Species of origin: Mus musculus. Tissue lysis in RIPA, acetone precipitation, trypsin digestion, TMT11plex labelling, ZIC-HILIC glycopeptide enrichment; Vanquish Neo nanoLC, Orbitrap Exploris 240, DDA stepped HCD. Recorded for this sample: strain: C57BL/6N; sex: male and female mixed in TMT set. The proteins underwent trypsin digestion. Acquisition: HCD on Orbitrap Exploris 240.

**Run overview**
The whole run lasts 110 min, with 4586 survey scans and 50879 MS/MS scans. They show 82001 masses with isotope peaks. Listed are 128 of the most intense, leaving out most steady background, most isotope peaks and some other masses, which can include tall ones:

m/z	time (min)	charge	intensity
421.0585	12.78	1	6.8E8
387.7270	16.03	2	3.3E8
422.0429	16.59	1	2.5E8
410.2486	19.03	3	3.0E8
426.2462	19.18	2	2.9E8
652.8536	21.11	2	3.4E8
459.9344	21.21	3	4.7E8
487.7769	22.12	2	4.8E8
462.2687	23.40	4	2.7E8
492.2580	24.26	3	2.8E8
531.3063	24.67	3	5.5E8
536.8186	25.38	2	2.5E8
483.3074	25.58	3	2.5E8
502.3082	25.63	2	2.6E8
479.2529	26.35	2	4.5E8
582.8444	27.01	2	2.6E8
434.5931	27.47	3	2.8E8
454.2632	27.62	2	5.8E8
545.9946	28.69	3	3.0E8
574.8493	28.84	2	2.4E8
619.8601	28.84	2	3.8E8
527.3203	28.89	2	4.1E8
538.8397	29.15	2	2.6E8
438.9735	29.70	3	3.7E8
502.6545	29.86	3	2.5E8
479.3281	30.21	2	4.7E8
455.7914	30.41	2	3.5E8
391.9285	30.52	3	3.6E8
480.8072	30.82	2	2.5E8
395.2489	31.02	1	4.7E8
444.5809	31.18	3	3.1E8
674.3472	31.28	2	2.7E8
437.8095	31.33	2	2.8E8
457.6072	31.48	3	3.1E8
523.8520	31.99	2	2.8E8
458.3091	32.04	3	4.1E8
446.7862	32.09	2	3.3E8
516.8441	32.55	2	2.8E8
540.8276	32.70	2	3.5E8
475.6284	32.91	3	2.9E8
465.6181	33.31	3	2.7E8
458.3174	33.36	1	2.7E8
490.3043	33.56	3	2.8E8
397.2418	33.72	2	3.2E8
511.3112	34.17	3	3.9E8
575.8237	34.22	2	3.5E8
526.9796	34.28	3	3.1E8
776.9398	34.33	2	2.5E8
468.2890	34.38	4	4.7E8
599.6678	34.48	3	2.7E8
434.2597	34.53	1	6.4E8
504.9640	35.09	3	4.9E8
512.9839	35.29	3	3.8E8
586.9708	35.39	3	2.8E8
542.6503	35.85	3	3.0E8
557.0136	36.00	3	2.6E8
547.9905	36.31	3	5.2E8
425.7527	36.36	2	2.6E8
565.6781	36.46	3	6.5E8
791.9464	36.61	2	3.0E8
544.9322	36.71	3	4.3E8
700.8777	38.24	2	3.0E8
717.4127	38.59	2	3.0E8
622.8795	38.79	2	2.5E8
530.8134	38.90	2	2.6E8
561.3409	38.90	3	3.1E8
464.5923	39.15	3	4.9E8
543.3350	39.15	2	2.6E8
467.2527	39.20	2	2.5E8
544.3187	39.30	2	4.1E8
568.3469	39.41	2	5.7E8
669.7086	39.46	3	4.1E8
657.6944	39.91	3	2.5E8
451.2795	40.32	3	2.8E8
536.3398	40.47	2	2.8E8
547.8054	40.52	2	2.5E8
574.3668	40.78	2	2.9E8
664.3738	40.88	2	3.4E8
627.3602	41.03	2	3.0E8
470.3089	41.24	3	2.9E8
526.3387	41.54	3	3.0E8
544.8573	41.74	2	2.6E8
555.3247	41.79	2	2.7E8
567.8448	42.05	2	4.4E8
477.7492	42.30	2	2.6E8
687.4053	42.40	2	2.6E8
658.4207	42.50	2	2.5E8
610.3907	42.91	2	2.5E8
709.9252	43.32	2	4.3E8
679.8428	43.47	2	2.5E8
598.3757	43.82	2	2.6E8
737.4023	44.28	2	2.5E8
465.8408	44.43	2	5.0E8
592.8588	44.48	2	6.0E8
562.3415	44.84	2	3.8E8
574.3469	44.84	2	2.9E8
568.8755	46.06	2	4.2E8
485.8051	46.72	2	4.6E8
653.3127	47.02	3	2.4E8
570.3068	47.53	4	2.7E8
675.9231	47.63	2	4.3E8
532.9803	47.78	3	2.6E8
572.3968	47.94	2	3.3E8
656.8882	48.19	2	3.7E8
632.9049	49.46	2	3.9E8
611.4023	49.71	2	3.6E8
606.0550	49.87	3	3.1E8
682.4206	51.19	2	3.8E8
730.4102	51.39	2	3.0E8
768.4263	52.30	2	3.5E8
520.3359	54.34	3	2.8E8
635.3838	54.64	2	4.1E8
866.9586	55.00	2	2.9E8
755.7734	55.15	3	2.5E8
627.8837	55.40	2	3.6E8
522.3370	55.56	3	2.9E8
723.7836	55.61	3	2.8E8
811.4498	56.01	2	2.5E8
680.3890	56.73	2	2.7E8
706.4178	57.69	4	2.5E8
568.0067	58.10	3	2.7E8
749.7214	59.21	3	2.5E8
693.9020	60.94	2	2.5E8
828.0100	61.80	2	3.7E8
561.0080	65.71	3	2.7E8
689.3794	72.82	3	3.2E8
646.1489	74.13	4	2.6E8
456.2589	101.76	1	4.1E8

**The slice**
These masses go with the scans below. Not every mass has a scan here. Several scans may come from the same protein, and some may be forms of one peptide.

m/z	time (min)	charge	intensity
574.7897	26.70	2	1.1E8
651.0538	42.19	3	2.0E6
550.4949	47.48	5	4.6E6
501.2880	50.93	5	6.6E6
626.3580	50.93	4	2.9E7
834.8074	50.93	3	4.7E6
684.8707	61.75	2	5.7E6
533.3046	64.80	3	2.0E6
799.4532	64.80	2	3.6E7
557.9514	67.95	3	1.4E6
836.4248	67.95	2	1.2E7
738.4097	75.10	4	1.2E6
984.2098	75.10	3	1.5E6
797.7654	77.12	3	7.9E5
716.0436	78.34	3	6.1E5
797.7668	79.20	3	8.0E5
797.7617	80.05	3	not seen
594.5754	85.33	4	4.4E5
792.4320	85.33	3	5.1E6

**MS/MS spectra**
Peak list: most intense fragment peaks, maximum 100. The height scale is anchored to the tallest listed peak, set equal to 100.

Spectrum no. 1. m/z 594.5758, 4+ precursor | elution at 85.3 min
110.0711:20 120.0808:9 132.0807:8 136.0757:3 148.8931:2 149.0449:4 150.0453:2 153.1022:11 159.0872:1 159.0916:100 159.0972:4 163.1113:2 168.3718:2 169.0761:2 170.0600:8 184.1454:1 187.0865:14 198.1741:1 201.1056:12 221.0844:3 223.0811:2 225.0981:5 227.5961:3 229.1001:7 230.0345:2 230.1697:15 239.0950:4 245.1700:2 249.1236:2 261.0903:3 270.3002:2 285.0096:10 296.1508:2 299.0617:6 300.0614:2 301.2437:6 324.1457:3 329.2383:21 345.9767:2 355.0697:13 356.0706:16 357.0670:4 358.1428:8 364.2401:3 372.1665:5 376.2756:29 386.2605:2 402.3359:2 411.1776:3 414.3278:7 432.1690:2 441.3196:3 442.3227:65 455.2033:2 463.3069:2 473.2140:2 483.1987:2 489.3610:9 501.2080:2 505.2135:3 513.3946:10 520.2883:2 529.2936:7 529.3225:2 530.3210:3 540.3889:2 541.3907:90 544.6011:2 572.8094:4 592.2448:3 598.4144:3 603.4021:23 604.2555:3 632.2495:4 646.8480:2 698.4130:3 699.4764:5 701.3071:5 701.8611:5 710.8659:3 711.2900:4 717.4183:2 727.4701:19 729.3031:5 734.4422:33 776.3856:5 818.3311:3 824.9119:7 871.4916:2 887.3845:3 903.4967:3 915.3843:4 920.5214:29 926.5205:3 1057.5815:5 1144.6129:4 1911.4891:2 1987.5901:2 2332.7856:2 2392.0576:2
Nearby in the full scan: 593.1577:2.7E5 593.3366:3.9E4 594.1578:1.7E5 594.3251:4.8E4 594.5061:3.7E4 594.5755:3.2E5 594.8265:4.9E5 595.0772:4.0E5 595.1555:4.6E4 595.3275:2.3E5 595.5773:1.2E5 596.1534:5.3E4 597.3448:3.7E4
Ranking:
- [TMT6plex]-VLVWPMEFSHWMNIK[TMT6plex] | 0.99
Annotation:
110.0711 → immonium H
120.0808 → immonium F
159.0916 → immonium W
201.1056 → int PM-CO
225.0981 → int SH
229.1001 → int PM
230.1697 → cleaved tag
261.0903 → int ME
296.1508 → int HW-CO
301.2437 → a1
324.1457 → int HW
329.2383 → b1
358.1428 → int PME
372.1665 → int FSH
376.2756 → y1
411.1776 → int SHW
414.3278 → a2
432.1690 → int WMN
442.3227 → b2
489.3610 → y2
501.2080 → int EFSH
505.2135 → int PMEF
513.3946 → a3
529.2936 → y6^2+
541.3907 → b3
572.8094 → y7^2+
592.2448 → int PMEFS
603.4021 → y3
699.4764 → a4
701.8611 → y9-H2O^2+
710.8659 → y9^2+
717.4183 → y4-NH3
727.4701 → b4
729.3031 → int PMEFSH
734.4422 → y4
776.3856 → y10^2+
824.9119 → y11^2+
903.4967 → y5-NH3
920.5214 → y5
1057.5815 → y6
1144.6129 → y7

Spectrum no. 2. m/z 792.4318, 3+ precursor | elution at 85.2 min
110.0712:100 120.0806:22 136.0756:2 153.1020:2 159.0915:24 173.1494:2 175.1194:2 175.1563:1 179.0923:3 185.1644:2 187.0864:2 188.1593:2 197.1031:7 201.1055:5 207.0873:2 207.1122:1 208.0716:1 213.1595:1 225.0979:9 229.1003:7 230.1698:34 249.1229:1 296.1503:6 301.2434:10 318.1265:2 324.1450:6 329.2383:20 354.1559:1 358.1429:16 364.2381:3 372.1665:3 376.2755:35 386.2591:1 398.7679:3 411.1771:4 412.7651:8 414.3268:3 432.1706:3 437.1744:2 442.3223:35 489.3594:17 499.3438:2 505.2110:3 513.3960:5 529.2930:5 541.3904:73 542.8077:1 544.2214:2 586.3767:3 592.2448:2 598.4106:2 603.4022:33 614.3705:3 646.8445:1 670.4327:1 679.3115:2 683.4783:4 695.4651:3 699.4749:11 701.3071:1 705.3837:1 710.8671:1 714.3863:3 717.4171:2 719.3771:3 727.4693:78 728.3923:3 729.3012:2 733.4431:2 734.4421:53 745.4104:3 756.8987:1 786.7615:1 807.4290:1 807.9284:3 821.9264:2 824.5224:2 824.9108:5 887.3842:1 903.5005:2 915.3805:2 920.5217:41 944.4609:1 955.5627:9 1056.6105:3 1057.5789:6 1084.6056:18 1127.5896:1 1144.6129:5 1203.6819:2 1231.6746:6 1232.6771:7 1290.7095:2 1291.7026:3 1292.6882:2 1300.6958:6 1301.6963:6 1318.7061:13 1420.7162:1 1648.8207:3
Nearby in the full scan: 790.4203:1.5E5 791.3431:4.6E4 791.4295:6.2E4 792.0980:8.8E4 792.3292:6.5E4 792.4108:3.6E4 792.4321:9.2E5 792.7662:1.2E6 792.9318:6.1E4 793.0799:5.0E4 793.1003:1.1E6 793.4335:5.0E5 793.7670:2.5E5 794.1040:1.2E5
The same neutral mass as scan 1, at another charge and at about the same time. Recurring here: scan 1's y3, y4, y5, y6, y6^2+, y7, y9^2+ and y11^2+.
Ranking:
- [TMT6plex]-VLVWPMEFSHWMNIK[TMT6plex] | 0.99
Annotation:
110.0712 → immonium H
120.0806 → immonium F
159.0915 → immonium W
185.1644 → int LV-CO
197.1031 → int SH-CO
201.1055 → int PM-CO
207.0873 → int SH-H2O
213.1595 → int LV
225.0979 → int SH
229.1003 → int PM
230.1698 → cleaved tag
296.1503 → int HW-CO
301.2434 → a1
318.1265 → int WM
324.1450 → int HW
329.2383 → b1
354.1559 → int FSH-H2O
358.1429 → int PME
372.1665 → int FSH
376.2755 → y1
411.1771 → int SHW
414.3268 → a2
432.1706 → int WMN
442.3223 → b2
489.3594 → y2
505.2110 → int PMEF
513.3960 → a3
529.2930 → y6^2+
541.3904 → b3
544.2214 → int WPME
586.3767 → y3-NH3
592.2448 → int PMEFS
603.4022 → y3
699.4749 → a4
710.8671 → y9^2+
717.4171 → y4-NH3
719.3771 → b10-H2O^2+
727.4693 → b4
728.3923 → b10^2+
729.3012 → int PMEFSH
734.4421 → y4
786.7615 → parent-NH3^3+
824.5224 → b5
824.9108 → y11^2+
903.5005 → y5-NH3
920.5217 → y5
955.5627 → b6
1056.6105 → a7
1057.5789 → y6
1084.6056 → b7
1127.5896 → y7-NH3
1144.6129 → y7
1203.6819 → a8
1231.6746 → b8
1232.6771 → b8 isotope
1290.7095 → a9
1291.7026 → a9 isotope
1300.6958 → b9-H2O
1301.6963 → b9-H2O isotope
1318.7061 → b9
1420.7162 → y9
1648.8207 → y11

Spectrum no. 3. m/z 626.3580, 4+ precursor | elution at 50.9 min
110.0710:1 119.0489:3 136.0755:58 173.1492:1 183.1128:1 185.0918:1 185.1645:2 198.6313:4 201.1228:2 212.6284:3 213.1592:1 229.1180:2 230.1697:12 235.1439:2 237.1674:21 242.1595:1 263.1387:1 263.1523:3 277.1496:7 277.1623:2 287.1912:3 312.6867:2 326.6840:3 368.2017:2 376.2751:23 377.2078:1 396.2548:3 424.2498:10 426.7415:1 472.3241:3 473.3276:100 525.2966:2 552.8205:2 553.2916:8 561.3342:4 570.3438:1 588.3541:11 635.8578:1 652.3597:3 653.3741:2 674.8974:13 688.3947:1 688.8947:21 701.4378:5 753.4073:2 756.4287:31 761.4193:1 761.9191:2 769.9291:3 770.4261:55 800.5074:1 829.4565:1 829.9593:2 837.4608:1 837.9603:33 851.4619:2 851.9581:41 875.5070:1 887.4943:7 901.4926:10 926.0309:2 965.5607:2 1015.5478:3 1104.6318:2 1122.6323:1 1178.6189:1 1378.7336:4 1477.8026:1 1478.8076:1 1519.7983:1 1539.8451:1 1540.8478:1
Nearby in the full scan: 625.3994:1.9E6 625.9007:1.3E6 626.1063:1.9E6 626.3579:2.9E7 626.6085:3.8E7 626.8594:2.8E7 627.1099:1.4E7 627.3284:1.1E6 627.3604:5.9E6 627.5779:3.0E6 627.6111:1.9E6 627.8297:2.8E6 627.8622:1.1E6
Ranking:
- [TMT6plex]-GHEVTVLRPSAYYVLDPK[TMT6plex] | 0.99
Annotation:
110.0710 → immonium H
136.0755 → immonium Y
183.1128 → int VT-H2O
185.0918 → int PS
185.1645 → int VL-CO
201.1228 → int VT
212.6284 → b2^2+
213.1592 → int VL
229.1180 → int EV
230.1697 → cleaved tag
235.1439 → int YV-CO
237.1674 → y2^2+
263.1387 → int YV
277.1496 → b3^2+
287.1912 → b1
326.6840 → b4^2+
368.2017 → b5-H2O^2+
376.2751 → y1
377.2078 → b5^2+
396.2548 → a2
424.2498 → b2
426.7415 → b6^2+
473.3276 → y2
525.2966 → a3
552.8205 → b8-NH3^2+
553.2916 → b3
561.3342 → b8^2+
570.3438 → y3-H2O
588.3541 → y3
652.3597 → b4
653.3741 → b10^2+
688.8947 → b11^2+
701.4378 → y4
753.4073 → b5
761.4193 → b12-H2O^2+
761.9191 → b12-NH3^2+
770.4261 → b12^2+
800.5074 → y5
851.9581 → b13^2+
875.5070 → y13^2+
901.4926 → b14^2+
926.0309 → y14^2+
965.5607 → b7
1015.5478 → b16^2+
1104.6318 → b8-NH3
1539.8451 → b12
1540.8478 → b12 isotope

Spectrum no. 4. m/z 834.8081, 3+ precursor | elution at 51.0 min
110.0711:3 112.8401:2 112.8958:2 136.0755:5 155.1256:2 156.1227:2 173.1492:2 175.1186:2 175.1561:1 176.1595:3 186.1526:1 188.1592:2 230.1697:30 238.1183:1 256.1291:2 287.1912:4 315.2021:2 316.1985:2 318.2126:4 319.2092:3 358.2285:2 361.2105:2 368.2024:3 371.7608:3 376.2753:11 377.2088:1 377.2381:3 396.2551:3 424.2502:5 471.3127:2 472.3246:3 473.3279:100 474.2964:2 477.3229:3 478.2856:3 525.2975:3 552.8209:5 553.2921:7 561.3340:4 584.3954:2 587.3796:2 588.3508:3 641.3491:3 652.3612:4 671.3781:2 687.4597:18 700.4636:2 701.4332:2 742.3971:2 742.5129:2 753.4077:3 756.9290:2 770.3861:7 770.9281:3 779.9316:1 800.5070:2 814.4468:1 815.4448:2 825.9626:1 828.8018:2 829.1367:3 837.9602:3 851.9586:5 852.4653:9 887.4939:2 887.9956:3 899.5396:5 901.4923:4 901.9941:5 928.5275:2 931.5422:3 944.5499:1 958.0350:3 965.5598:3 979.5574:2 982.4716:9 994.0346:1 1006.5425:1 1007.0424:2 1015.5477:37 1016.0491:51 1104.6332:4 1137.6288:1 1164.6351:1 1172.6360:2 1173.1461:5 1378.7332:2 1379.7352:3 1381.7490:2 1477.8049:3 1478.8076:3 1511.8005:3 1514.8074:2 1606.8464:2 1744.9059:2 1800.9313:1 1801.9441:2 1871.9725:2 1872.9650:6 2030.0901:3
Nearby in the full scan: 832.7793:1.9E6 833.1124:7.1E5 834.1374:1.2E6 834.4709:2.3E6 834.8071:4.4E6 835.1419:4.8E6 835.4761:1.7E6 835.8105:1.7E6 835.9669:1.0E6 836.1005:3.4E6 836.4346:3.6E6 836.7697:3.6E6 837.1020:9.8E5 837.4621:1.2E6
The same neutral mass as scan 3, at another charge and at about the same time. Shared peaks include that scan's b13^2+, b14^2+, b16^2+, y1, y2, y3, y4 and y5.
Ranking:
- [TMT6plex]-GHEVTVLRPSAYYVLDPK[TMT6plex] | 0.99
Annotation:
110.0711 → immonium H
136.0755 → immonium Y
230.1697 → cleaved tag
238.1183 → int PSA-H2O
256.1291 → int PSA
287.1912 → b1
368.2024 → b5-H2O^2+
376.2753 → y1
377.2088 → b5^2+
396.2551 → a2
424.2502 → b2
473.3279 → y2
525.2975 → a3
552.8209 → b8-NH3^2+
553.2921 → b3
561.3340 → b8^2+
588.3508 → y3
652.3612 → b4
701.4332 → y4
753.4077 → b5
800.5070 → y5
828.8018 → parent-H2O^3+
829.1367 → parent-NH3^3+
851.9586 → b13^2+
852.4653 → b13^2+ isotope
901.4923 → b14^2+
901.9941 → b14^2+ isotope
958.0350 → b15^2+
965.5598 → b7
1006.5425 → b16-H2O^2+
1007.0424 → b16-NH3^2+
1015.5477 → b16^2+
1016.0491 → b16^2+ isotope
1104.6332 → b8-NH3
1381.7490 → y10
2030.0901 → b16

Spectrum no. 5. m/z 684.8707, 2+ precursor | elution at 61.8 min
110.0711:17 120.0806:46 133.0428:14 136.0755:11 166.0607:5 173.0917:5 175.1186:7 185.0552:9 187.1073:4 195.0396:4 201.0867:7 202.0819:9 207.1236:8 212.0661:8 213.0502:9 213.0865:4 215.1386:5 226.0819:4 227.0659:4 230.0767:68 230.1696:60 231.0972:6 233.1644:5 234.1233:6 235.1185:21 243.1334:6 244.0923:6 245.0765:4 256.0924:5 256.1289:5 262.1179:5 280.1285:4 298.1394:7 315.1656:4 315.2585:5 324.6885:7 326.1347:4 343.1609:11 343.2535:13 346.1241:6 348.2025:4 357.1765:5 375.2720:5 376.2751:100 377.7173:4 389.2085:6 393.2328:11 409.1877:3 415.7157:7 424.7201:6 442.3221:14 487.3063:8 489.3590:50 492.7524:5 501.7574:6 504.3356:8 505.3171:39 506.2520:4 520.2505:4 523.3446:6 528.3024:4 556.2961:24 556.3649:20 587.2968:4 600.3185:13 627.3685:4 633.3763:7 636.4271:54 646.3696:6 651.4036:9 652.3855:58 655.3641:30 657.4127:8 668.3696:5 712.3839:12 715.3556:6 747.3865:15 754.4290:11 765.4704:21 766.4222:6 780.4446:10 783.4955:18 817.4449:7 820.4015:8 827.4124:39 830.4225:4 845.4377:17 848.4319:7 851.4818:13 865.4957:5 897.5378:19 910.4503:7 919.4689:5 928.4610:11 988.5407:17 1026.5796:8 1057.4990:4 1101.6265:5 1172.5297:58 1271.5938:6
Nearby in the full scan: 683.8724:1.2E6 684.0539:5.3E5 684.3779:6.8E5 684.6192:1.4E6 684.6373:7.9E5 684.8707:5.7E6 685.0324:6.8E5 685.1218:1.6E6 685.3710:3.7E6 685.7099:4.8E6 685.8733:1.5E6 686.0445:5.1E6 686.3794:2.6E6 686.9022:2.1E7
Ranking:
- DNLENFFIK[TMT6plex] | 0.99
Annotation:
120.0806 → immonium F
202.0819 → a2
212.0661 → b2-H2O
213.0502 → b2-NH3
230.0767 → b2
230.1696 → cleaved tag
315.1656 → a3
326.1347 → b3-NH3
343.1609 → b3
357.1765 → int NLE
376.2751 → y1
409.1877 → int NFF
489.3590 → y2
636.4271 → y3
783.4955 → y4
897.5378 → y5
1026.5796 → y6

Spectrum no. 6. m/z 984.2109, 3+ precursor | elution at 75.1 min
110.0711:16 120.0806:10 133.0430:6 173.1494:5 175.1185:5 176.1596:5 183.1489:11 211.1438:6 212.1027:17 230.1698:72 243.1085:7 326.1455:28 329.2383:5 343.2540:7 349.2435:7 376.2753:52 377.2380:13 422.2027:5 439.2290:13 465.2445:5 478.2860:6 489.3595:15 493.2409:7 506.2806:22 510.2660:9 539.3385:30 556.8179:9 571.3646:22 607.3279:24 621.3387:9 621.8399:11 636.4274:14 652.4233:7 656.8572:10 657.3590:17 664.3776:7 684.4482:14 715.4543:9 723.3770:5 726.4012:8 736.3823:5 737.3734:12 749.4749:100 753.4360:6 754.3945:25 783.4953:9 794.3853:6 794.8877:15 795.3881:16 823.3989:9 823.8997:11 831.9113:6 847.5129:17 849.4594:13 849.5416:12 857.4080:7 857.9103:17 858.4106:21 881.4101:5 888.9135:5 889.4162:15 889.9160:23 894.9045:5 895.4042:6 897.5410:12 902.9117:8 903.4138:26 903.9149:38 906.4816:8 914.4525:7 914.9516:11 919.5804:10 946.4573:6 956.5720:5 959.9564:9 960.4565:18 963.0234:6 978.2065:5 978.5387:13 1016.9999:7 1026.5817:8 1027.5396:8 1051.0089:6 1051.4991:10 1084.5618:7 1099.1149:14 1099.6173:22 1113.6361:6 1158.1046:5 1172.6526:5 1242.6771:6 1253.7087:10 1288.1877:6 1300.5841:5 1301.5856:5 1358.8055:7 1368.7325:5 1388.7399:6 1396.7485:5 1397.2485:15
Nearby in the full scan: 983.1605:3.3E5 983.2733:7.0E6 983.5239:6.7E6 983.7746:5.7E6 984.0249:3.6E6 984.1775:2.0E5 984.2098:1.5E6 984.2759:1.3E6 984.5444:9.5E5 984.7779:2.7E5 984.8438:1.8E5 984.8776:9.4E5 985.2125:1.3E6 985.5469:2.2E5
Against scan 5, this peptide measures about 1581.88 Da heavier. The peaks in common include scan 5's y1, y2, y3, y4, y5 and y6.
Ranking:
- [TMT6plex]-FETFPTSVSK[TMT6plex]DNLENFFIK[TMT6plex] | 0.99
Annotation:
120.0806 → immonium F
230.1698 → cleaved tag
349.2435 → a1
376.2753 → y1
377.2380 → b1
478.2860 → a2
489.3595 → y2
506.2806 → b2
607.3279 → b3
636.4274 → y3
726.4012 → a4
736.3823 → b4-H2O
754.3945 → b4
783.4953 → y4
849.4594 → b11^2+
897.5410 → y5
906.4816 → b12^2+
963.0234 → b13^2+
978.2065 → parent-H2O^3+
978.5387 → parent-NH3^3+
1026.5817 → y6
1027.5396 → b14^2+
1084.5618 → b15^2+
1099.1149 → y15^2+
1099.6173 → y15^2+ isotope
1158.1046 → b16^2+
1172.6526 → y16^2+
1253.7087 → y8
1288.1877 → b18^2+
1368.7325 → y9

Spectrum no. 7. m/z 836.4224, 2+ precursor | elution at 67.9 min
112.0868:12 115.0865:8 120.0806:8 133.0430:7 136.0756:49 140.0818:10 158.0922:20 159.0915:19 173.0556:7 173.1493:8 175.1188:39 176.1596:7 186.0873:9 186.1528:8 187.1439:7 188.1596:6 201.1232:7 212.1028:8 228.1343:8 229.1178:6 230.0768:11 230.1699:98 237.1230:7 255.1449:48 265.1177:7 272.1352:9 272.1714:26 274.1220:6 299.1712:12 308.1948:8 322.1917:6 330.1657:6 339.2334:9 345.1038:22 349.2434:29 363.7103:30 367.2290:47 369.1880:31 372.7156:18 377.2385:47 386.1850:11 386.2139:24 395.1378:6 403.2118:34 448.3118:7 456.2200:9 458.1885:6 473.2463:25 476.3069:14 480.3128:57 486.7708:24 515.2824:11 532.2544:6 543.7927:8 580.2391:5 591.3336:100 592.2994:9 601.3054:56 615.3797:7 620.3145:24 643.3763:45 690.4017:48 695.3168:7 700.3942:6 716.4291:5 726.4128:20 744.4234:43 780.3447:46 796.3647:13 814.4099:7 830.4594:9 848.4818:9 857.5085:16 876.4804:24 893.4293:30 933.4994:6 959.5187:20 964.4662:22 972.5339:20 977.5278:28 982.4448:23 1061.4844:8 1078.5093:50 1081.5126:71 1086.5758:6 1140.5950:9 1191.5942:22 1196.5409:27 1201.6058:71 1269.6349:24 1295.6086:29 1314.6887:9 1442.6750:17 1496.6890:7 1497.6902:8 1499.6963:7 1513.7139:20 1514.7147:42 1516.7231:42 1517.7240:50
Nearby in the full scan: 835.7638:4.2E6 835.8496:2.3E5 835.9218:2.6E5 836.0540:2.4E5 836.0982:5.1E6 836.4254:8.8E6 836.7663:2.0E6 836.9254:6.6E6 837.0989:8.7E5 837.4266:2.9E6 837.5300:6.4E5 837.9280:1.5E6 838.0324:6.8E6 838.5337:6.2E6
Ranking:
- [TMT6plex]-FVDVWTYEMPR | 0.99
Annotation:
112.0868 → immonium R-NH3
120.0806 → immonium F
136.0756 → immonium Y
158.0922 → y1-NH3
159.0915 → immonium W
175.1188 → y1
230.1699 → cleaved tag
255.1449 → y2-NH3
272.1714 → y2
349.2434 → a1
377.2385 → b1
386.1850 → y3-NH3
403.2118 → y3
448.3118 → a2
476.3069 → b2
532.2544 → y4
580.2391 → int WTYE
591.3336 → b3
690.4017 → b4
695.3168 → y5
796.3647 → y6
848.4818 → a5
876.4804 → b5
959.5187 → b6-H2O
977.5278 → b6
982.4448 → y7
1081.5126 → y8
1140.5950 → b7
1196.5409 → y9
1269.6349 → b8
1295.6086 → y10
Likely co-fragmented peptide: [TMT6plex]-HLYTLDGGDIINALC[Carbamidomethyl]FSPNR (3+, m/z 835.76): y3 386.2139, y4 473.2463, b2 480.3128, y5 620.3145, b3 643.3763, b4 744.4234, y6 780.3447, b5 857.5085, y7 893.4293, y8 964.4662, b6 972.5339, y9 1078.5093, b8 1086.5758, y10 1191.5942, b9 1201.6058, b10 1314.6887

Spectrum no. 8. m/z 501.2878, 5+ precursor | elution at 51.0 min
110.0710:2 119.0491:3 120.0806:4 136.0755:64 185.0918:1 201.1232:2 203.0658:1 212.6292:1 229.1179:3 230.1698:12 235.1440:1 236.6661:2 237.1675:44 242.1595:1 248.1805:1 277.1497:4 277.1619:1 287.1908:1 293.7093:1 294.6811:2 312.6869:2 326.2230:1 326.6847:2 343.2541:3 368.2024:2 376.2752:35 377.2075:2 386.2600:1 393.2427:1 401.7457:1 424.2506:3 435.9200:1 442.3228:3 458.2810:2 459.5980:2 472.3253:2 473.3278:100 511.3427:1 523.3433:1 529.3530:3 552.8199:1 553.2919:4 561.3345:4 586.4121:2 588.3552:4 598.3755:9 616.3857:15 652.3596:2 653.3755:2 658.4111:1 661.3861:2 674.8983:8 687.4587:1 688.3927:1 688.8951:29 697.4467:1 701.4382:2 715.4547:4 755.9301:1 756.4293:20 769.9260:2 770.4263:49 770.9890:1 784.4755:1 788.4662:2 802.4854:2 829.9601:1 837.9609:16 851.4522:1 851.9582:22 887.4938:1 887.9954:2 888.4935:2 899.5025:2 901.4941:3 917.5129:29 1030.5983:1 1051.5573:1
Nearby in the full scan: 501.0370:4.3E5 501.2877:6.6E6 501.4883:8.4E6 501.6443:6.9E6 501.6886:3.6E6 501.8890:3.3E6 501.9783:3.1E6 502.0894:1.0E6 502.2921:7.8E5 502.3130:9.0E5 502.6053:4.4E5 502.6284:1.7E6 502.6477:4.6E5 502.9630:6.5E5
Same neutral mass as scan 4, at another charge and at about the same time. Shared peaks include that scan's b5^2+, b8^2+, b13^2+, b14^2+, y1, y2, y3 and y4.
Ranking:
- [TMT6plex]-GHEVTVLRPSAYYVLDPK[TMT6plex] | 0.99
Annotation:
110.0710 → immonium H
136.0755 → immonium Y
185.0918 → int PS
201.1232 → int VT
212.6292 → b2^2+
229.1179 → int EV
230.1698 → cleaved tag
237.1675 → y2^2+
277.1497 → b3^2+
287.1908 → b1
294.6811 → y3^2+
326.6847 → b4^2+
368.2024 → b5-H2O^2+
376.2752 → y1
377.2075 → b5^2+
424.2506 → b2
435.9200 → b10^3+
459.5980 → b11^3+
473.3278 → y2
552.8199 → b8-NH3^2+
553.2919 → b3
561.3345 → b8^2+
588.3552 → y3
652.3596 → b4
653.3755 → b10^2+
688.8951 → b11^2+
701.4382 → y4
770.4263 → b12^2+
851.9582 → b13^2+
901.4941 → b14^2+
917.5129 → y14-NH3^2+
Likely co-fragmented peptide: [TMT6plex]-LVSSVSDLPK[TMT6plex] (3+, m/z 501.64): b2 442.3228, b3 529.3530, y3 586.4121, b4 616.3857, b5 715.4547, y5 788.4662, b6 802.4854, b8 1030.5983

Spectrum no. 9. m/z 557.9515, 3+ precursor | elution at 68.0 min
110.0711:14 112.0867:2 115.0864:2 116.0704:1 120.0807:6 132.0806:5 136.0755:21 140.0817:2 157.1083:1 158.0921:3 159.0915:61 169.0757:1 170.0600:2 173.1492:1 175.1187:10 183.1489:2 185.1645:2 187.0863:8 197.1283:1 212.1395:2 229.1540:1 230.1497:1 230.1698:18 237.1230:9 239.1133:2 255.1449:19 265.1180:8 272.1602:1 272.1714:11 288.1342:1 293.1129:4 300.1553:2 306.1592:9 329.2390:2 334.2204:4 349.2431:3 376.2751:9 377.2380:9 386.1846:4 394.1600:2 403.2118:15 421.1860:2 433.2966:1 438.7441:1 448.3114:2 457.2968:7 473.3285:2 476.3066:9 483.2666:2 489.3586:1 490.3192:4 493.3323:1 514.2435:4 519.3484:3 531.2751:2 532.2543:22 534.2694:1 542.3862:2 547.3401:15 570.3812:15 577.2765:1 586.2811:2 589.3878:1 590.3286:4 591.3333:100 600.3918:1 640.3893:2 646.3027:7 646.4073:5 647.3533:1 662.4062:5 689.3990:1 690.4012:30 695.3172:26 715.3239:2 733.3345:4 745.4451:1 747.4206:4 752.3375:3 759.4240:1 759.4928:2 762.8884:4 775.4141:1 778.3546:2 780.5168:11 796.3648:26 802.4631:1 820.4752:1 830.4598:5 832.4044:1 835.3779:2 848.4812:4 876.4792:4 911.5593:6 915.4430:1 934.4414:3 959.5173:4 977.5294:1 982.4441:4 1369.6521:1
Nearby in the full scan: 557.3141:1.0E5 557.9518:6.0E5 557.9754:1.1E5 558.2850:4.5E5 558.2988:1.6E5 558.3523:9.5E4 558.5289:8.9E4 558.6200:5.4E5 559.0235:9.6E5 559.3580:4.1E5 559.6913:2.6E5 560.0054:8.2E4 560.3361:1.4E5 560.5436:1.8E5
The same neutral mass as scan 7, in a different charge state and at about the same time. The peaks in common include that scan's b6, y1, y2, y3, y4, y5, y6 and y7.
Ranking:
- [TMT6plex]-FVDVWTYEMPR | 0.99
Annotation:
112.0867 → immonium R-NH3
120.0807 → immonium F
136.0755 → immonium Y
157.1083 → y1-H2O
158.0921 → y1-NH3
159.0915 → immonium W
175.1187 → y1
230.1698 → cleaved tag
237.1230 → int TY-CO
255.1449 → y2-NH3
265.1180 → int TY
272.1714 → y2
288.1342 → int WT
293.1129 → int YE
349.2431 → a1
377.2380 → b1
386.1846 → y3-NH3
394.1600 → int TYE
403.2118 → y3
448.3114 → a2
476.3066 → b2
514.2435 → y4-H2O
532.2543 → y4
591.3333 → b3
662.4062 → a4
690.4012 → b4
695.3172 → y5
778.3546 → y6-H2O
796.3648 → y6
848.4812 → a5
876.4792 → b5
959.5173 → b6-H2O
977.5294 → b6
982.4441 → y7

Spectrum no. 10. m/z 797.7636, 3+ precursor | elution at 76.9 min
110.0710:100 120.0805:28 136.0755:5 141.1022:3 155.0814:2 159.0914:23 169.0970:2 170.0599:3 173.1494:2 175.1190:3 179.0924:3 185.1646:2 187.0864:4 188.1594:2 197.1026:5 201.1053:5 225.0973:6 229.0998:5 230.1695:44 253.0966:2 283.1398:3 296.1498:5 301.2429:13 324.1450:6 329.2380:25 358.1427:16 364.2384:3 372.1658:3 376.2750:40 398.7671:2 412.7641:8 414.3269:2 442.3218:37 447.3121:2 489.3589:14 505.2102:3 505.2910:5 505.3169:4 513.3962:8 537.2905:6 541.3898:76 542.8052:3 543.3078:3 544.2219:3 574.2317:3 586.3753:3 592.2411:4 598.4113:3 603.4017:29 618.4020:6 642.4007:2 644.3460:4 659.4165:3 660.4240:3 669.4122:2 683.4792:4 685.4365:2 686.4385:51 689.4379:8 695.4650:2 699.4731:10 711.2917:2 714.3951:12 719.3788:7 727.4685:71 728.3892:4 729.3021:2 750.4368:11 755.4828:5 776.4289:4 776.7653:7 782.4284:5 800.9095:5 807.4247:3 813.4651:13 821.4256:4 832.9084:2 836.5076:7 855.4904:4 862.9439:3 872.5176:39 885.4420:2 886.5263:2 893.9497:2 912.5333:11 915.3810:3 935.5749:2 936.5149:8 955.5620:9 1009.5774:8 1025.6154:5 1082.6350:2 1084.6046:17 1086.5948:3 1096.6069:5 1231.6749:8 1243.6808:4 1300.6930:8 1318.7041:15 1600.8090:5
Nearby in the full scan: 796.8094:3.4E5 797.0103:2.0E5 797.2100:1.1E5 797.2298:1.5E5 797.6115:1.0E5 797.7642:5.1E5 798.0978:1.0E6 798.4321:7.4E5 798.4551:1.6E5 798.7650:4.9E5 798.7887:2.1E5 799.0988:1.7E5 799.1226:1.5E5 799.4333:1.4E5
Against scan 1, this peptide measures about 15.99 Da heavier. Recurring here: that scan's b1, b2, b3, b4, y1, y2 and y3. Moved by the same mass, divided by the ion's charge: that scan's y4 to 750.4368, y5 to 936.5149, y6^2+ to 537.2905, y11^2+ to 832.9084.
Ranking:
- [TMT6plex]-VLVWPMEFSHWM[Oxidation]NIK[TMT6plex] | 0.99
Annotation:
110.0710 → immonium H
120.0805 → immonium F
159.0914 → immonium W
197.1026 → int SH-CO
201.1053 → int PM-CO
225.0973 → int SH
229.0998 → int PM
230.1695 → cleaved tag
296.1498 → int HW-CO
301.2429 → a1
324.1450 → int HW
329.2380 → b1
358.1427 → int PME
372.1658 → int FSH
376.2750 → y1
414.3269 → a2
442.3218 → b2
489.3589 → y2
505.2102 → int PMEF
505.2910 → y6-CH4SO^2+
513.3962 → a3
537.2905 → y6^2+
541.3898 → b3
544.2219 → int WPME
586.3753 → y3-NH3
592.2411 → int PMEFS
603.4017 → y3
686.4385 → y4-CH4SO
699.4731 → a4
719.3788 → b10-H2O^2+
727.4685 → b4
728.3892 → b10^2+
729.3021 → int PMEFSH
750.4368 → y4
776.4289 → parent-CH4SO^3+
776.7653 → parent-CH4SO^3+ isotope
800.9095 → y11-CH4SO^2+
821.4256 → b11^2+
832.9084 → y11^2+
872.5176 → y5-CH4SO
936.5149 → y5
955.5620 → b6
1009.5774 → y6-CH4SO
1084.6046 → b7
1096.6069 → y7-CH4SO
1231.6749 → b8
1243.6808 → y8-CH4SO
1300.6930 → b9-H2O
1318.7041 → b9
1600.8090 → y11-CH4SO

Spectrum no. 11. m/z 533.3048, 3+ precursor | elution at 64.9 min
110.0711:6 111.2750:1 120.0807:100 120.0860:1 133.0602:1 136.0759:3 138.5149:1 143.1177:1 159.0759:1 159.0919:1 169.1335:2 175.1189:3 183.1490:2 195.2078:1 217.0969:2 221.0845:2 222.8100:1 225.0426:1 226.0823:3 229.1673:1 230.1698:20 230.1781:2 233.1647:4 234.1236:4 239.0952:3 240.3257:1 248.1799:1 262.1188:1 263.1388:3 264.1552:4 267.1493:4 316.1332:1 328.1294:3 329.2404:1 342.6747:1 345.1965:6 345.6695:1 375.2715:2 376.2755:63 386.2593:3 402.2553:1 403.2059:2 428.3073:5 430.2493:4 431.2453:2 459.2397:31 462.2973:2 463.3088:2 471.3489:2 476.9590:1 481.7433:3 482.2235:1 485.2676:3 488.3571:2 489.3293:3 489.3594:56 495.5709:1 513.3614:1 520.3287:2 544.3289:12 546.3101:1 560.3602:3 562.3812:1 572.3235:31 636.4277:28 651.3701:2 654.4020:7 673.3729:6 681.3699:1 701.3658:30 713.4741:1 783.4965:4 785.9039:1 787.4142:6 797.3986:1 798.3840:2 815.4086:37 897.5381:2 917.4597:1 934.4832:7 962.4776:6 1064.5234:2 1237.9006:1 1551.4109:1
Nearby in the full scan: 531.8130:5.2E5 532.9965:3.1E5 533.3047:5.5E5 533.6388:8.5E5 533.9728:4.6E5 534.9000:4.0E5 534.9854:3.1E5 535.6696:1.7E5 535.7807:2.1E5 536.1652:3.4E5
Against scan 5, the neutral mass is about 229.17 Da heavier. Shared peaks include that scan's y1, y2, y3, y4 and y5. Moved by the same mass: that scan's b2 to 459.2397, b3 to 572.3235.
Ranking:
- [TMT6plex]-DNLENFFIK[TMT6plex] | 0.99
Annotation:
120.0807 → immonium F
230.1698 → cleaved tag
234.1236 → int NF-CO
262.1188 → int NF
345.1965 → b1
376.2755 → y1
431.2453 → a2
459.2397 → b2
471.3489 → y2-H2O
489.3594 → y2
544.3289 → a3
572.3235 → b3
636.4277 → y3
673.3729 → a4
701.3658 → b4
783.4965 → y4
787.4142 → a5
797.3986 → b5-H2O
798.3840 → b5-NH3
815.4086 → b5
897.5381 → y5
934.4832 → a6
962.4776 → b6

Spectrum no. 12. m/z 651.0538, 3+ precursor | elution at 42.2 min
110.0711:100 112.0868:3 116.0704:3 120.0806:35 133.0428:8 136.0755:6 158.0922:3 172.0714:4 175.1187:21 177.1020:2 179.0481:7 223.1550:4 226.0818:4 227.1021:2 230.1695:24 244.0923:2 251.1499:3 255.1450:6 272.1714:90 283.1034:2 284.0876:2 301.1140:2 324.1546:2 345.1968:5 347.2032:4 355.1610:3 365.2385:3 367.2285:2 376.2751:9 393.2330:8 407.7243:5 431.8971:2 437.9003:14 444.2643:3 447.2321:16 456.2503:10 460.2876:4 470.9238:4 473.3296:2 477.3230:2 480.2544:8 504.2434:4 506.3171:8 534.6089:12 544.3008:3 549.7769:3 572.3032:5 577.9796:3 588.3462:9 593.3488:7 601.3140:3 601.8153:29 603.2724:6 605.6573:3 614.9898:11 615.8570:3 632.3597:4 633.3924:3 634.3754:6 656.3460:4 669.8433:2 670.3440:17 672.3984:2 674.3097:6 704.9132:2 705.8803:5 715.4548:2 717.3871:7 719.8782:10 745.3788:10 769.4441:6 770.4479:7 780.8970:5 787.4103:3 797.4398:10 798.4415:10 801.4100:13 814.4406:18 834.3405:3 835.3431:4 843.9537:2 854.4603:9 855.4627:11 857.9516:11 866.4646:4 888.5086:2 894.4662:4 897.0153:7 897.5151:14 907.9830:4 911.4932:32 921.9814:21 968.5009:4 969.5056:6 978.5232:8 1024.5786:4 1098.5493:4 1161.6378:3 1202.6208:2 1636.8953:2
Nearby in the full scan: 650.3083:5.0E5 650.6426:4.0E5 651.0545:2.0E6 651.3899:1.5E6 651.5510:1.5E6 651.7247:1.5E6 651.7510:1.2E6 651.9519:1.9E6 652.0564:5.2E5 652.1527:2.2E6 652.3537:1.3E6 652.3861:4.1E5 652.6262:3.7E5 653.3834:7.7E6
Ranking:
- [TMT6plex]-DVVSNK[TMT6plex]ELMTK[TMT6plex] | 0.90
Annotation:
230.1695 → cleaved tag
345.1968 → b1
376.2751 → y1
444.2643 → b2
477.3230 → y2
615.8570 → b7^2+
672.3984 → b8^2+
704.9132 → y8^2+
Likely co-fragmented peptide: [TMT6plex]-GC[Carbamidomethyl]GPEK[TMT6plex]DHVYLQLHHLPPEQLATR (5+, m/z 651.55): y1 175.1187, y3 347.2032, y4 460.2876, b3 504.2434, y5 588.3462, y6 717.3871, y7 814.4406, y8 911.4932, y9 1024.5786, y10 1161.6378, b7 1202.6208

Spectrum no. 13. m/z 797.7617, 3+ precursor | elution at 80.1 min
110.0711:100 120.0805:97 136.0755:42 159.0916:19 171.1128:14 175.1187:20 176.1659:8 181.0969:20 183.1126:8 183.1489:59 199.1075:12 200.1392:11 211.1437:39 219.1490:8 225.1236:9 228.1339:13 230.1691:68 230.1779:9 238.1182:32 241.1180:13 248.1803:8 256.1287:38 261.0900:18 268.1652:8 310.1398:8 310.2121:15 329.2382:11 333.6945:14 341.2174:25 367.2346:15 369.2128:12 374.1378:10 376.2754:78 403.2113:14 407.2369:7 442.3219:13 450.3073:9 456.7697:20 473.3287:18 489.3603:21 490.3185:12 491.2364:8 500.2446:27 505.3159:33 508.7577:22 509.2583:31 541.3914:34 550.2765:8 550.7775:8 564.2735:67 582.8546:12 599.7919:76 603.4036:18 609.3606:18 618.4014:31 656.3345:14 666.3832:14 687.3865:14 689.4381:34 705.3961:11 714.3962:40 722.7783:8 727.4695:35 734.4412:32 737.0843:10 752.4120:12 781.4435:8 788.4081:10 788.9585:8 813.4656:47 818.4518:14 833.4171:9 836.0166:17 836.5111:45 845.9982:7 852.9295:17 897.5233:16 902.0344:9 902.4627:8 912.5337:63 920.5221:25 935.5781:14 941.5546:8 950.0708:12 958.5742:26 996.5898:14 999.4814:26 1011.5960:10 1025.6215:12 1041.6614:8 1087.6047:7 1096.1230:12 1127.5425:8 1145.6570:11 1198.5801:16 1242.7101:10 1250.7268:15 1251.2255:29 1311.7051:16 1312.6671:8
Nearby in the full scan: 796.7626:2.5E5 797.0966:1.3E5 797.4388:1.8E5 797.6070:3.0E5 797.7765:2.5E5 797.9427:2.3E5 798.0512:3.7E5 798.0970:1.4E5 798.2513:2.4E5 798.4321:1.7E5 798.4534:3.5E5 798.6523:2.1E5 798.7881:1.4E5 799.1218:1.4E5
Same precursor as scan 10, but 3 min later. A modification may sit on another residue here, which would move the fragments between the two sites. The peaks in common include that scan's b1, b2, b3, b4, y1, y2 and y3.
Ranking:
- [TMT6plex]-VLVWPM[Oxidation]EFSHWMNIK[TMT6plex] | 0.99
Annotation:
110.0711 → immonium H
120.0805 → immonium F
159.0916 → immonium W
230.1691 → cleaved tag
329.2382 → b1
374.1378 → int PM[Oxidation]E
376.2754 → y1
442.3219 → b2
489.3603 → y2
541.3914 → b3
603.4036 → y3
727.4695 → b4
734.4412 → y4
920.5221 → y5

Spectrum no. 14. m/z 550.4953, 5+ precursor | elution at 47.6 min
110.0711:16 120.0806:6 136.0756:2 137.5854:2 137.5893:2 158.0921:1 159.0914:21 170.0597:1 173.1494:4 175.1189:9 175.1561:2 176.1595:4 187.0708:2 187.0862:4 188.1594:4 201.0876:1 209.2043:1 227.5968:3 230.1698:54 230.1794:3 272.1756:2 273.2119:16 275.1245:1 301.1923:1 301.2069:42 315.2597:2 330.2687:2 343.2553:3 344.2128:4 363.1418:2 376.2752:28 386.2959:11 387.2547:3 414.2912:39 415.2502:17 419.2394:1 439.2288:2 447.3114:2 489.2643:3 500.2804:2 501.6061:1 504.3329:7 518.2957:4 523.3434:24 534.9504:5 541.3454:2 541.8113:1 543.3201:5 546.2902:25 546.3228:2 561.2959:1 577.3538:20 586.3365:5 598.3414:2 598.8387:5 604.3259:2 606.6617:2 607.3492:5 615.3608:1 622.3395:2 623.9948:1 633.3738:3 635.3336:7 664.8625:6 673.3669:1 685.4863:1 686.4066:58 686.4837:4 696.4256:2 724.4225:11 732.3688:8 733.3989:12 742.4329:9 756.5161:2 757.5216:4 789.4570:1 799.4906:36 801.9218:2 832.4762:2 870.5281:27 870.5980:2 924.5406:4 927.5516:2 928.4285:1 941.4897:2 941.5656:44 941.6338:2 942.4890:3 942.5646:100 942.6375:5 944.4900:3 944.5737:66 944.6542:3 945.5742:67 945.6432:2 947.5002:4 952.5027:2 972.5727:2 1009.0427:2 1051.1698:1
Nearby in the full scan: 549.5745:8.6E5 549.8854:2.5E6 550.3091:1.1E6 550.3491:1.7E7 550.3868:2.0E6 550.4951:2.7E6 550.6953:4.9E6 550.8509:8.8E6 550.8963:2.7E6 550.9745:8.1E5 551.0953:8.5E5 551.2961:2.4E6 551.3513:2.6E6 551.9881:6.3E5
Ranking:
- [TMT6plex]-NAMWLSTIHHDQPMK[TMT6plex]PLDR | 0.99
Annotation:
110.0711 → immonium H
158.0921 → y1-NH3
159.0914 → immonium W
175.1189 → y1
230.1698 → cleaved tag
344.2128 → b1
387.2547 → a2
415.2502 → b2
489.2643 → y10^3+
500.2804 → y4
518.2957 → a3
534.9504 → y11^3+
543.3201 → y7^2+
546.2902 → b3
598.3414 → y8-H2O^2+
598.8387 → y8-NH3^2+
607.3492 → y8^2+
635.3336 → y14^3+
664.8625 → y9^2+
732.3688 → b4
733.3989 → y10^2+
801.9218 → y11^2+
952.5027 → y14^2+
1009.0427 → y15^2+

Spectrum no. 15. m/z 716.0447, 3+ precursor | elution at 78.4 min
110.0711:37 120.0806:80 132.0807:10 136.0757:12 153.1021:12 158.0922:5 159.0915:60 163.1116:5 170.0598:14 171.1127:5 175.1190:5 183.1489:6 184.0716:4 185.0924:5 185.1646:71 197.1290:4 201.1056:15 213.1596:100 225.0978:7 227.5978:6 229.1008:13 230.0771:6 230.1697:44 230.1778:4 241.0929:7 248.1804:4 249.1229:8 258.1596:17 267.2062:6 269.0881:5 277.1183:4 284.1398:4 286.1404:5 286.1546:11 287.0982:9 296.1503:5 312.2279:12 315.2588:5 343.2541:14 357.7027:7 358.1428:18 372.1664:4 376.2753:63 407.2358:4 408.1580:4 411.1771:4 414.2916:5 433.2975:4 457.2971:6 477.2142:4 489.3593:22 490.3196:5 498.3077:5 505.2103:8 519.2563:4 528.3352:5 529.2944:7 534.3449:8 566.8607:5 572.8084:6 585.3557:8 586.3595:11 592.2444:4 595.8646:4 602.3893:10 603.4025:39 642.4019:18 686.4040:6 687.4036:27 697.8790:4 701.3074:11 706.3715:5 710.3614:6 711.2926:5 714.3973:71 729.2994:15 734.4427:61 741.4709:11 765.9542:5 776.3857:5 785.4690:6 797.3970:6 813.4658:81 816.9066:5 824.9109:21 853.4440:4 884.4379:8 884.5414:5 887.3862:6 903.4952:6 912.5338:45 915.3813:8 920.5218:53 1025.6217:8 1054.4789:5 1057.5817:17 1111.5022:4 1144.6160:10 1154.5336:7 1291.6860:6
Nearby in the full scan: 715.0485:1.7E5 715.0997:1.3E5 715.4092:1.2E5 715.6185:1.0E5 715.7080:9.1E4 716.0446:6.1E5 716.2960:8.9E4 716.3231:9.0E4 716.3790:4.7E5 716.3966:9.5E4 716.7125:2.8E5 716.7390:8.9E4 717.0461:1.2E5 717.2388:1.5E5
Compared with scan 2, the neutral mass is about 229.16 Da lighter. The peaks in common include that scan's y2, y3, y4, y5, y6, y6^2+, y7 and y11^2+. Moved by the same mass: scan 2's b2 to 213.1596, b3 to 312.2279, b4 to 498.3077.
Ranking:
- VLVWPMEFSHWMNIK[TMT6plex] | 0.99
Annotation:
110.0711 → immonium H
120.0806 → immonium F
159.0915 → immonium W
185.1646 → a2
201.1056 → int PM-CO
213.1596 → b2
225.0978 → int SH
229.1008 → int PM
230.1697 → cleaved tag
249.1229 → int EF-CO
258.1596 → int VW-CO
277.1183 → int EF
284.1398 → int WP
286.1546 → int VW
312.2279 → b3
358.1428 → int PME
372.1664 → int FSH
376.2753 → y1
408.1580 → int MEF
411.1771 → int SHW
489.3593 → y2
498.3077 → b4
505.2103 → int PMEF
529.2944 → y6^2+
572.8084 → y7^2+
592.2444 → int PMEFS
603.4025 → y3
710.3614 → parent-NH3^3+
729.2994 → int PMEFSH
734.4427 → y4
776.3857 → y10^2+
824.9109 → y11^2+
903.4952 → y5-NH3
920.5218 → y5
1057.5817 → y6
1144.6160 → y7
1291.6860 → y8

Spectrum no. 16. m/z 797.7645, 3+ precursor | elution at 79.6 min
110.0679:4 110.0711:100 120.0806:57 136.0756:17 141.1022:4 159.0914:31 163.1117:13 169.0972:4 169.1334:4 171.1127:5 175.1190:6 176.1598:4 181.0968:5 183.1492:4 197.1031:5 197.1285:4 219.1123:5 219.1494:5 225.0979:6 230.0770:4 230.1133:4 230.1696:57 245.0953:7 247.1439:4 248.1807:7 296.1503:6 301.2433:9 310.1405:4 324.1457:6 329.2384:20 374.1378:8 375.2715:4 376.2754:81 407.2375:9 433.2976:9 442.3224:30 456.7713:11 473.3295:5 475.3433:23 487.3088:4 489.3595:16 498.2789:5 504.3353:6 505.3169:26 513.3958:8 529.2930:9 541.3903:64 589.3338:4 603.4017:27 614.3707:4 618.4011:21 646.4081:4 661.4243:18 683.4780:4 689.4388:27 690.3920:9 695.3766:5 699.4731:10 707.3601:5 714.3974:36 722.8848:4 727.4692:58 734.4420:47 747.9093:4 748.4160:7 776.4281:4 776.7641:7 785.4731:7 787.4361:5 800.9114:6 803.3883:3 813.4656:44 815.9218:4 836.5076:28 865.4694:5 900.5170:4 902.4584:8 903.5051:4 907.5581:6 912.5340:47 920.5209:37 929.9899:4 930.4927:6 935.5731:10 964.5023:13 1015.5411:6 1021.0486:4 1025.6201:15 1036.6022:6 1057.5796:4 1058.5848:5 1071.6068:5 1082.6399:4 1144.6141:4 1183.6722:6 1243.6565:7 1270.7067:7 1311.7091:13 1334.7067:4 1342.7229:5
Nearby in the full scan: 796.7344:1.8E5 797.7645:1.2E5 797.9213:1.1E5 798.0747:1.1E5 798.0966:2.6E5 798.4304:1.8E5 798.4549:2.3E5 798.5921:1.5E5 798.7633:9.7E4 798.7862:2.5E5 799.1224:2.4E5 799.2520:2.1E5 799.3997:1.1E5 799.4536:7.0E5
The same precursor as scan 10, but 3 min later. A modification may sit on another residue here, which would move the fragments between the two sites. Recurring here: scan 10's b1, b2, b3, b4, y1, y2 and y3.
Ranking:
- [TMT6plex]-VLVWPM[Oxidation]EFSHWMNIK[TMT6plex] | 0.99
Annotation:
110.0711 → immonium H
120.0806 → immonium F
159.0914 → immonium W
197.1031 → int SH-CO
225.0979 → int SH
230.1696 → cleaved tag
245.0953 → int PM[Oxidation]
296.1503 → int HW-CO
301.2433 → a1
324.1457 → int HW
329.2384 → b1
374.1378 → int PM[Oxidation]E
376.2754 → y1
442.3224 → b2
489.3595 → y2
513.3958 → a3
529.2930 → y6^2+
541.3903 → b3
603.4017 → y3
699.4731 → a4
727.4692 → b4
734.4420 → y4
776.4281 → parent-CH4SO^3+
776.7641 → parent-CH4SO^3+ isotope
907.5581 → b6-CH4SO
920.5209 → y5
1036.6022 → b7-CH4SO
1057.5796 → y6
1144.6141 → y7
1183.6722 → b8-CH4SO
1270.7067 → b9-CH4SO
1334.7067 → b9
Likely co-fragmented peptide: [TMT6plex]-LNAGEVVIGDGGFVFALEK[TMT6plex] (3+, m/z 798.45): y2 505.3169, y3 618.4011, y4 689.4388, b5 714.3974, b6 813.4656, y5 836.5076, b7 912.5340, y6 935.5731, b8 1025.6201, b9 1082.6399, b12 1311.7091

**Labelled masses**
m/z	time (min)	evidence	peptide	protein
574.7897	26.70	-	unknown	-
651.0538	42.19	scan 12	[TMT6plex]-DVVSNK[TMT6plex]ELMTK[TMT6plex]	Ugt2b17
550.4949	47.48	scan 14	[TMT6plex]-NAMWLSTIHHDQPMK[TMT6plex]PLDR	a variant or close relative of Ugt2b17
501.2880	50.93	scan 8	[TMT6plex]-GHEVTVLRPSAYYVLDPK[TMT6plex]	Ugt2b17
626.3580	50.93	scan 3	[TMT6plex]-GHEVTVLRPSAYYVLDPK[TMT6plex]	Ugt2b17
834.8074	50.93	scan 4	[TMT6plex]-GHEVTVLRPSAYYVLDPK[TMT6plex]	Ugt2b17
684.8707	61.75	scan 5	DNLENFFIK[TMT6plex]	Ugt2b17
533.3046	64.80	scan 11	[TMT6plex]-DNLENFFIK[TMT6plex]	Ugt2b17
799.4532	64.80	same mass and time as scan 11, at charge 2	[TMT6plex]-DNLENFFIK[TMT6plex]	Ugt2b17
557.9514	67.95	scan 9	[TMT6plex]-FVDVWTYEMPR	Ugt2b17
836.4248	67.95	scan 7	[TMT6plex]-FVDVWTYEMPR	Ugt2b17
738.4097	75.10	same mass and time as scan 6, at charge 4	[TMT6plex]-FETFPTSVSK[TMT6plex]DNLENFFIK[TMT6plex]	Ugt2b17
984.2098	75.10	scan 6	[TMT6plex]-FETFPTSVSK[TMT6plex]DNLENFFIK[TMT6plex]	Ugt2b17
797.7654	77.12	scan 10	[TMT6plex]-VLVWPMEFSHWM[Oxidation]NIK[TMT6plex]	Ugt2b17
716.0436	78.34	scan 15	VLVWPMEFSHWMNIK[TMT6plex]	Ugt2b17
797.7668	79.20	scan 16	[TMT6plex]-VLVWPM[Oxidation]EFSHWMNIK[TMT6plex]	Ugt2b17
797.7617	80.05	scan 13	[TMT6plex]-VLVWPM[Oxidation]EFSHWMNIK[TMT6plex]	Ugt2b17
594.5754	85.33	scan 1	[TMT6plex]-VLVWPMEFSHWMNIK[TMT6plex]	Ugt2b17
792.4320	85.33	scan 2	[TMT6plex]-VLVWPMEFSHWMNIK[TMT6plex]	Ugt2b17

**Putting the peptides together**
- Scans 1, 2, 3, 4, 5, 6, 7, 8, 9, 10, 11, 12, 13, 14, 15 and 16: 7 peptides of UDP-glucuronosyltransferase 2B17 (Ugt2b17, P17717) or of its close relatives.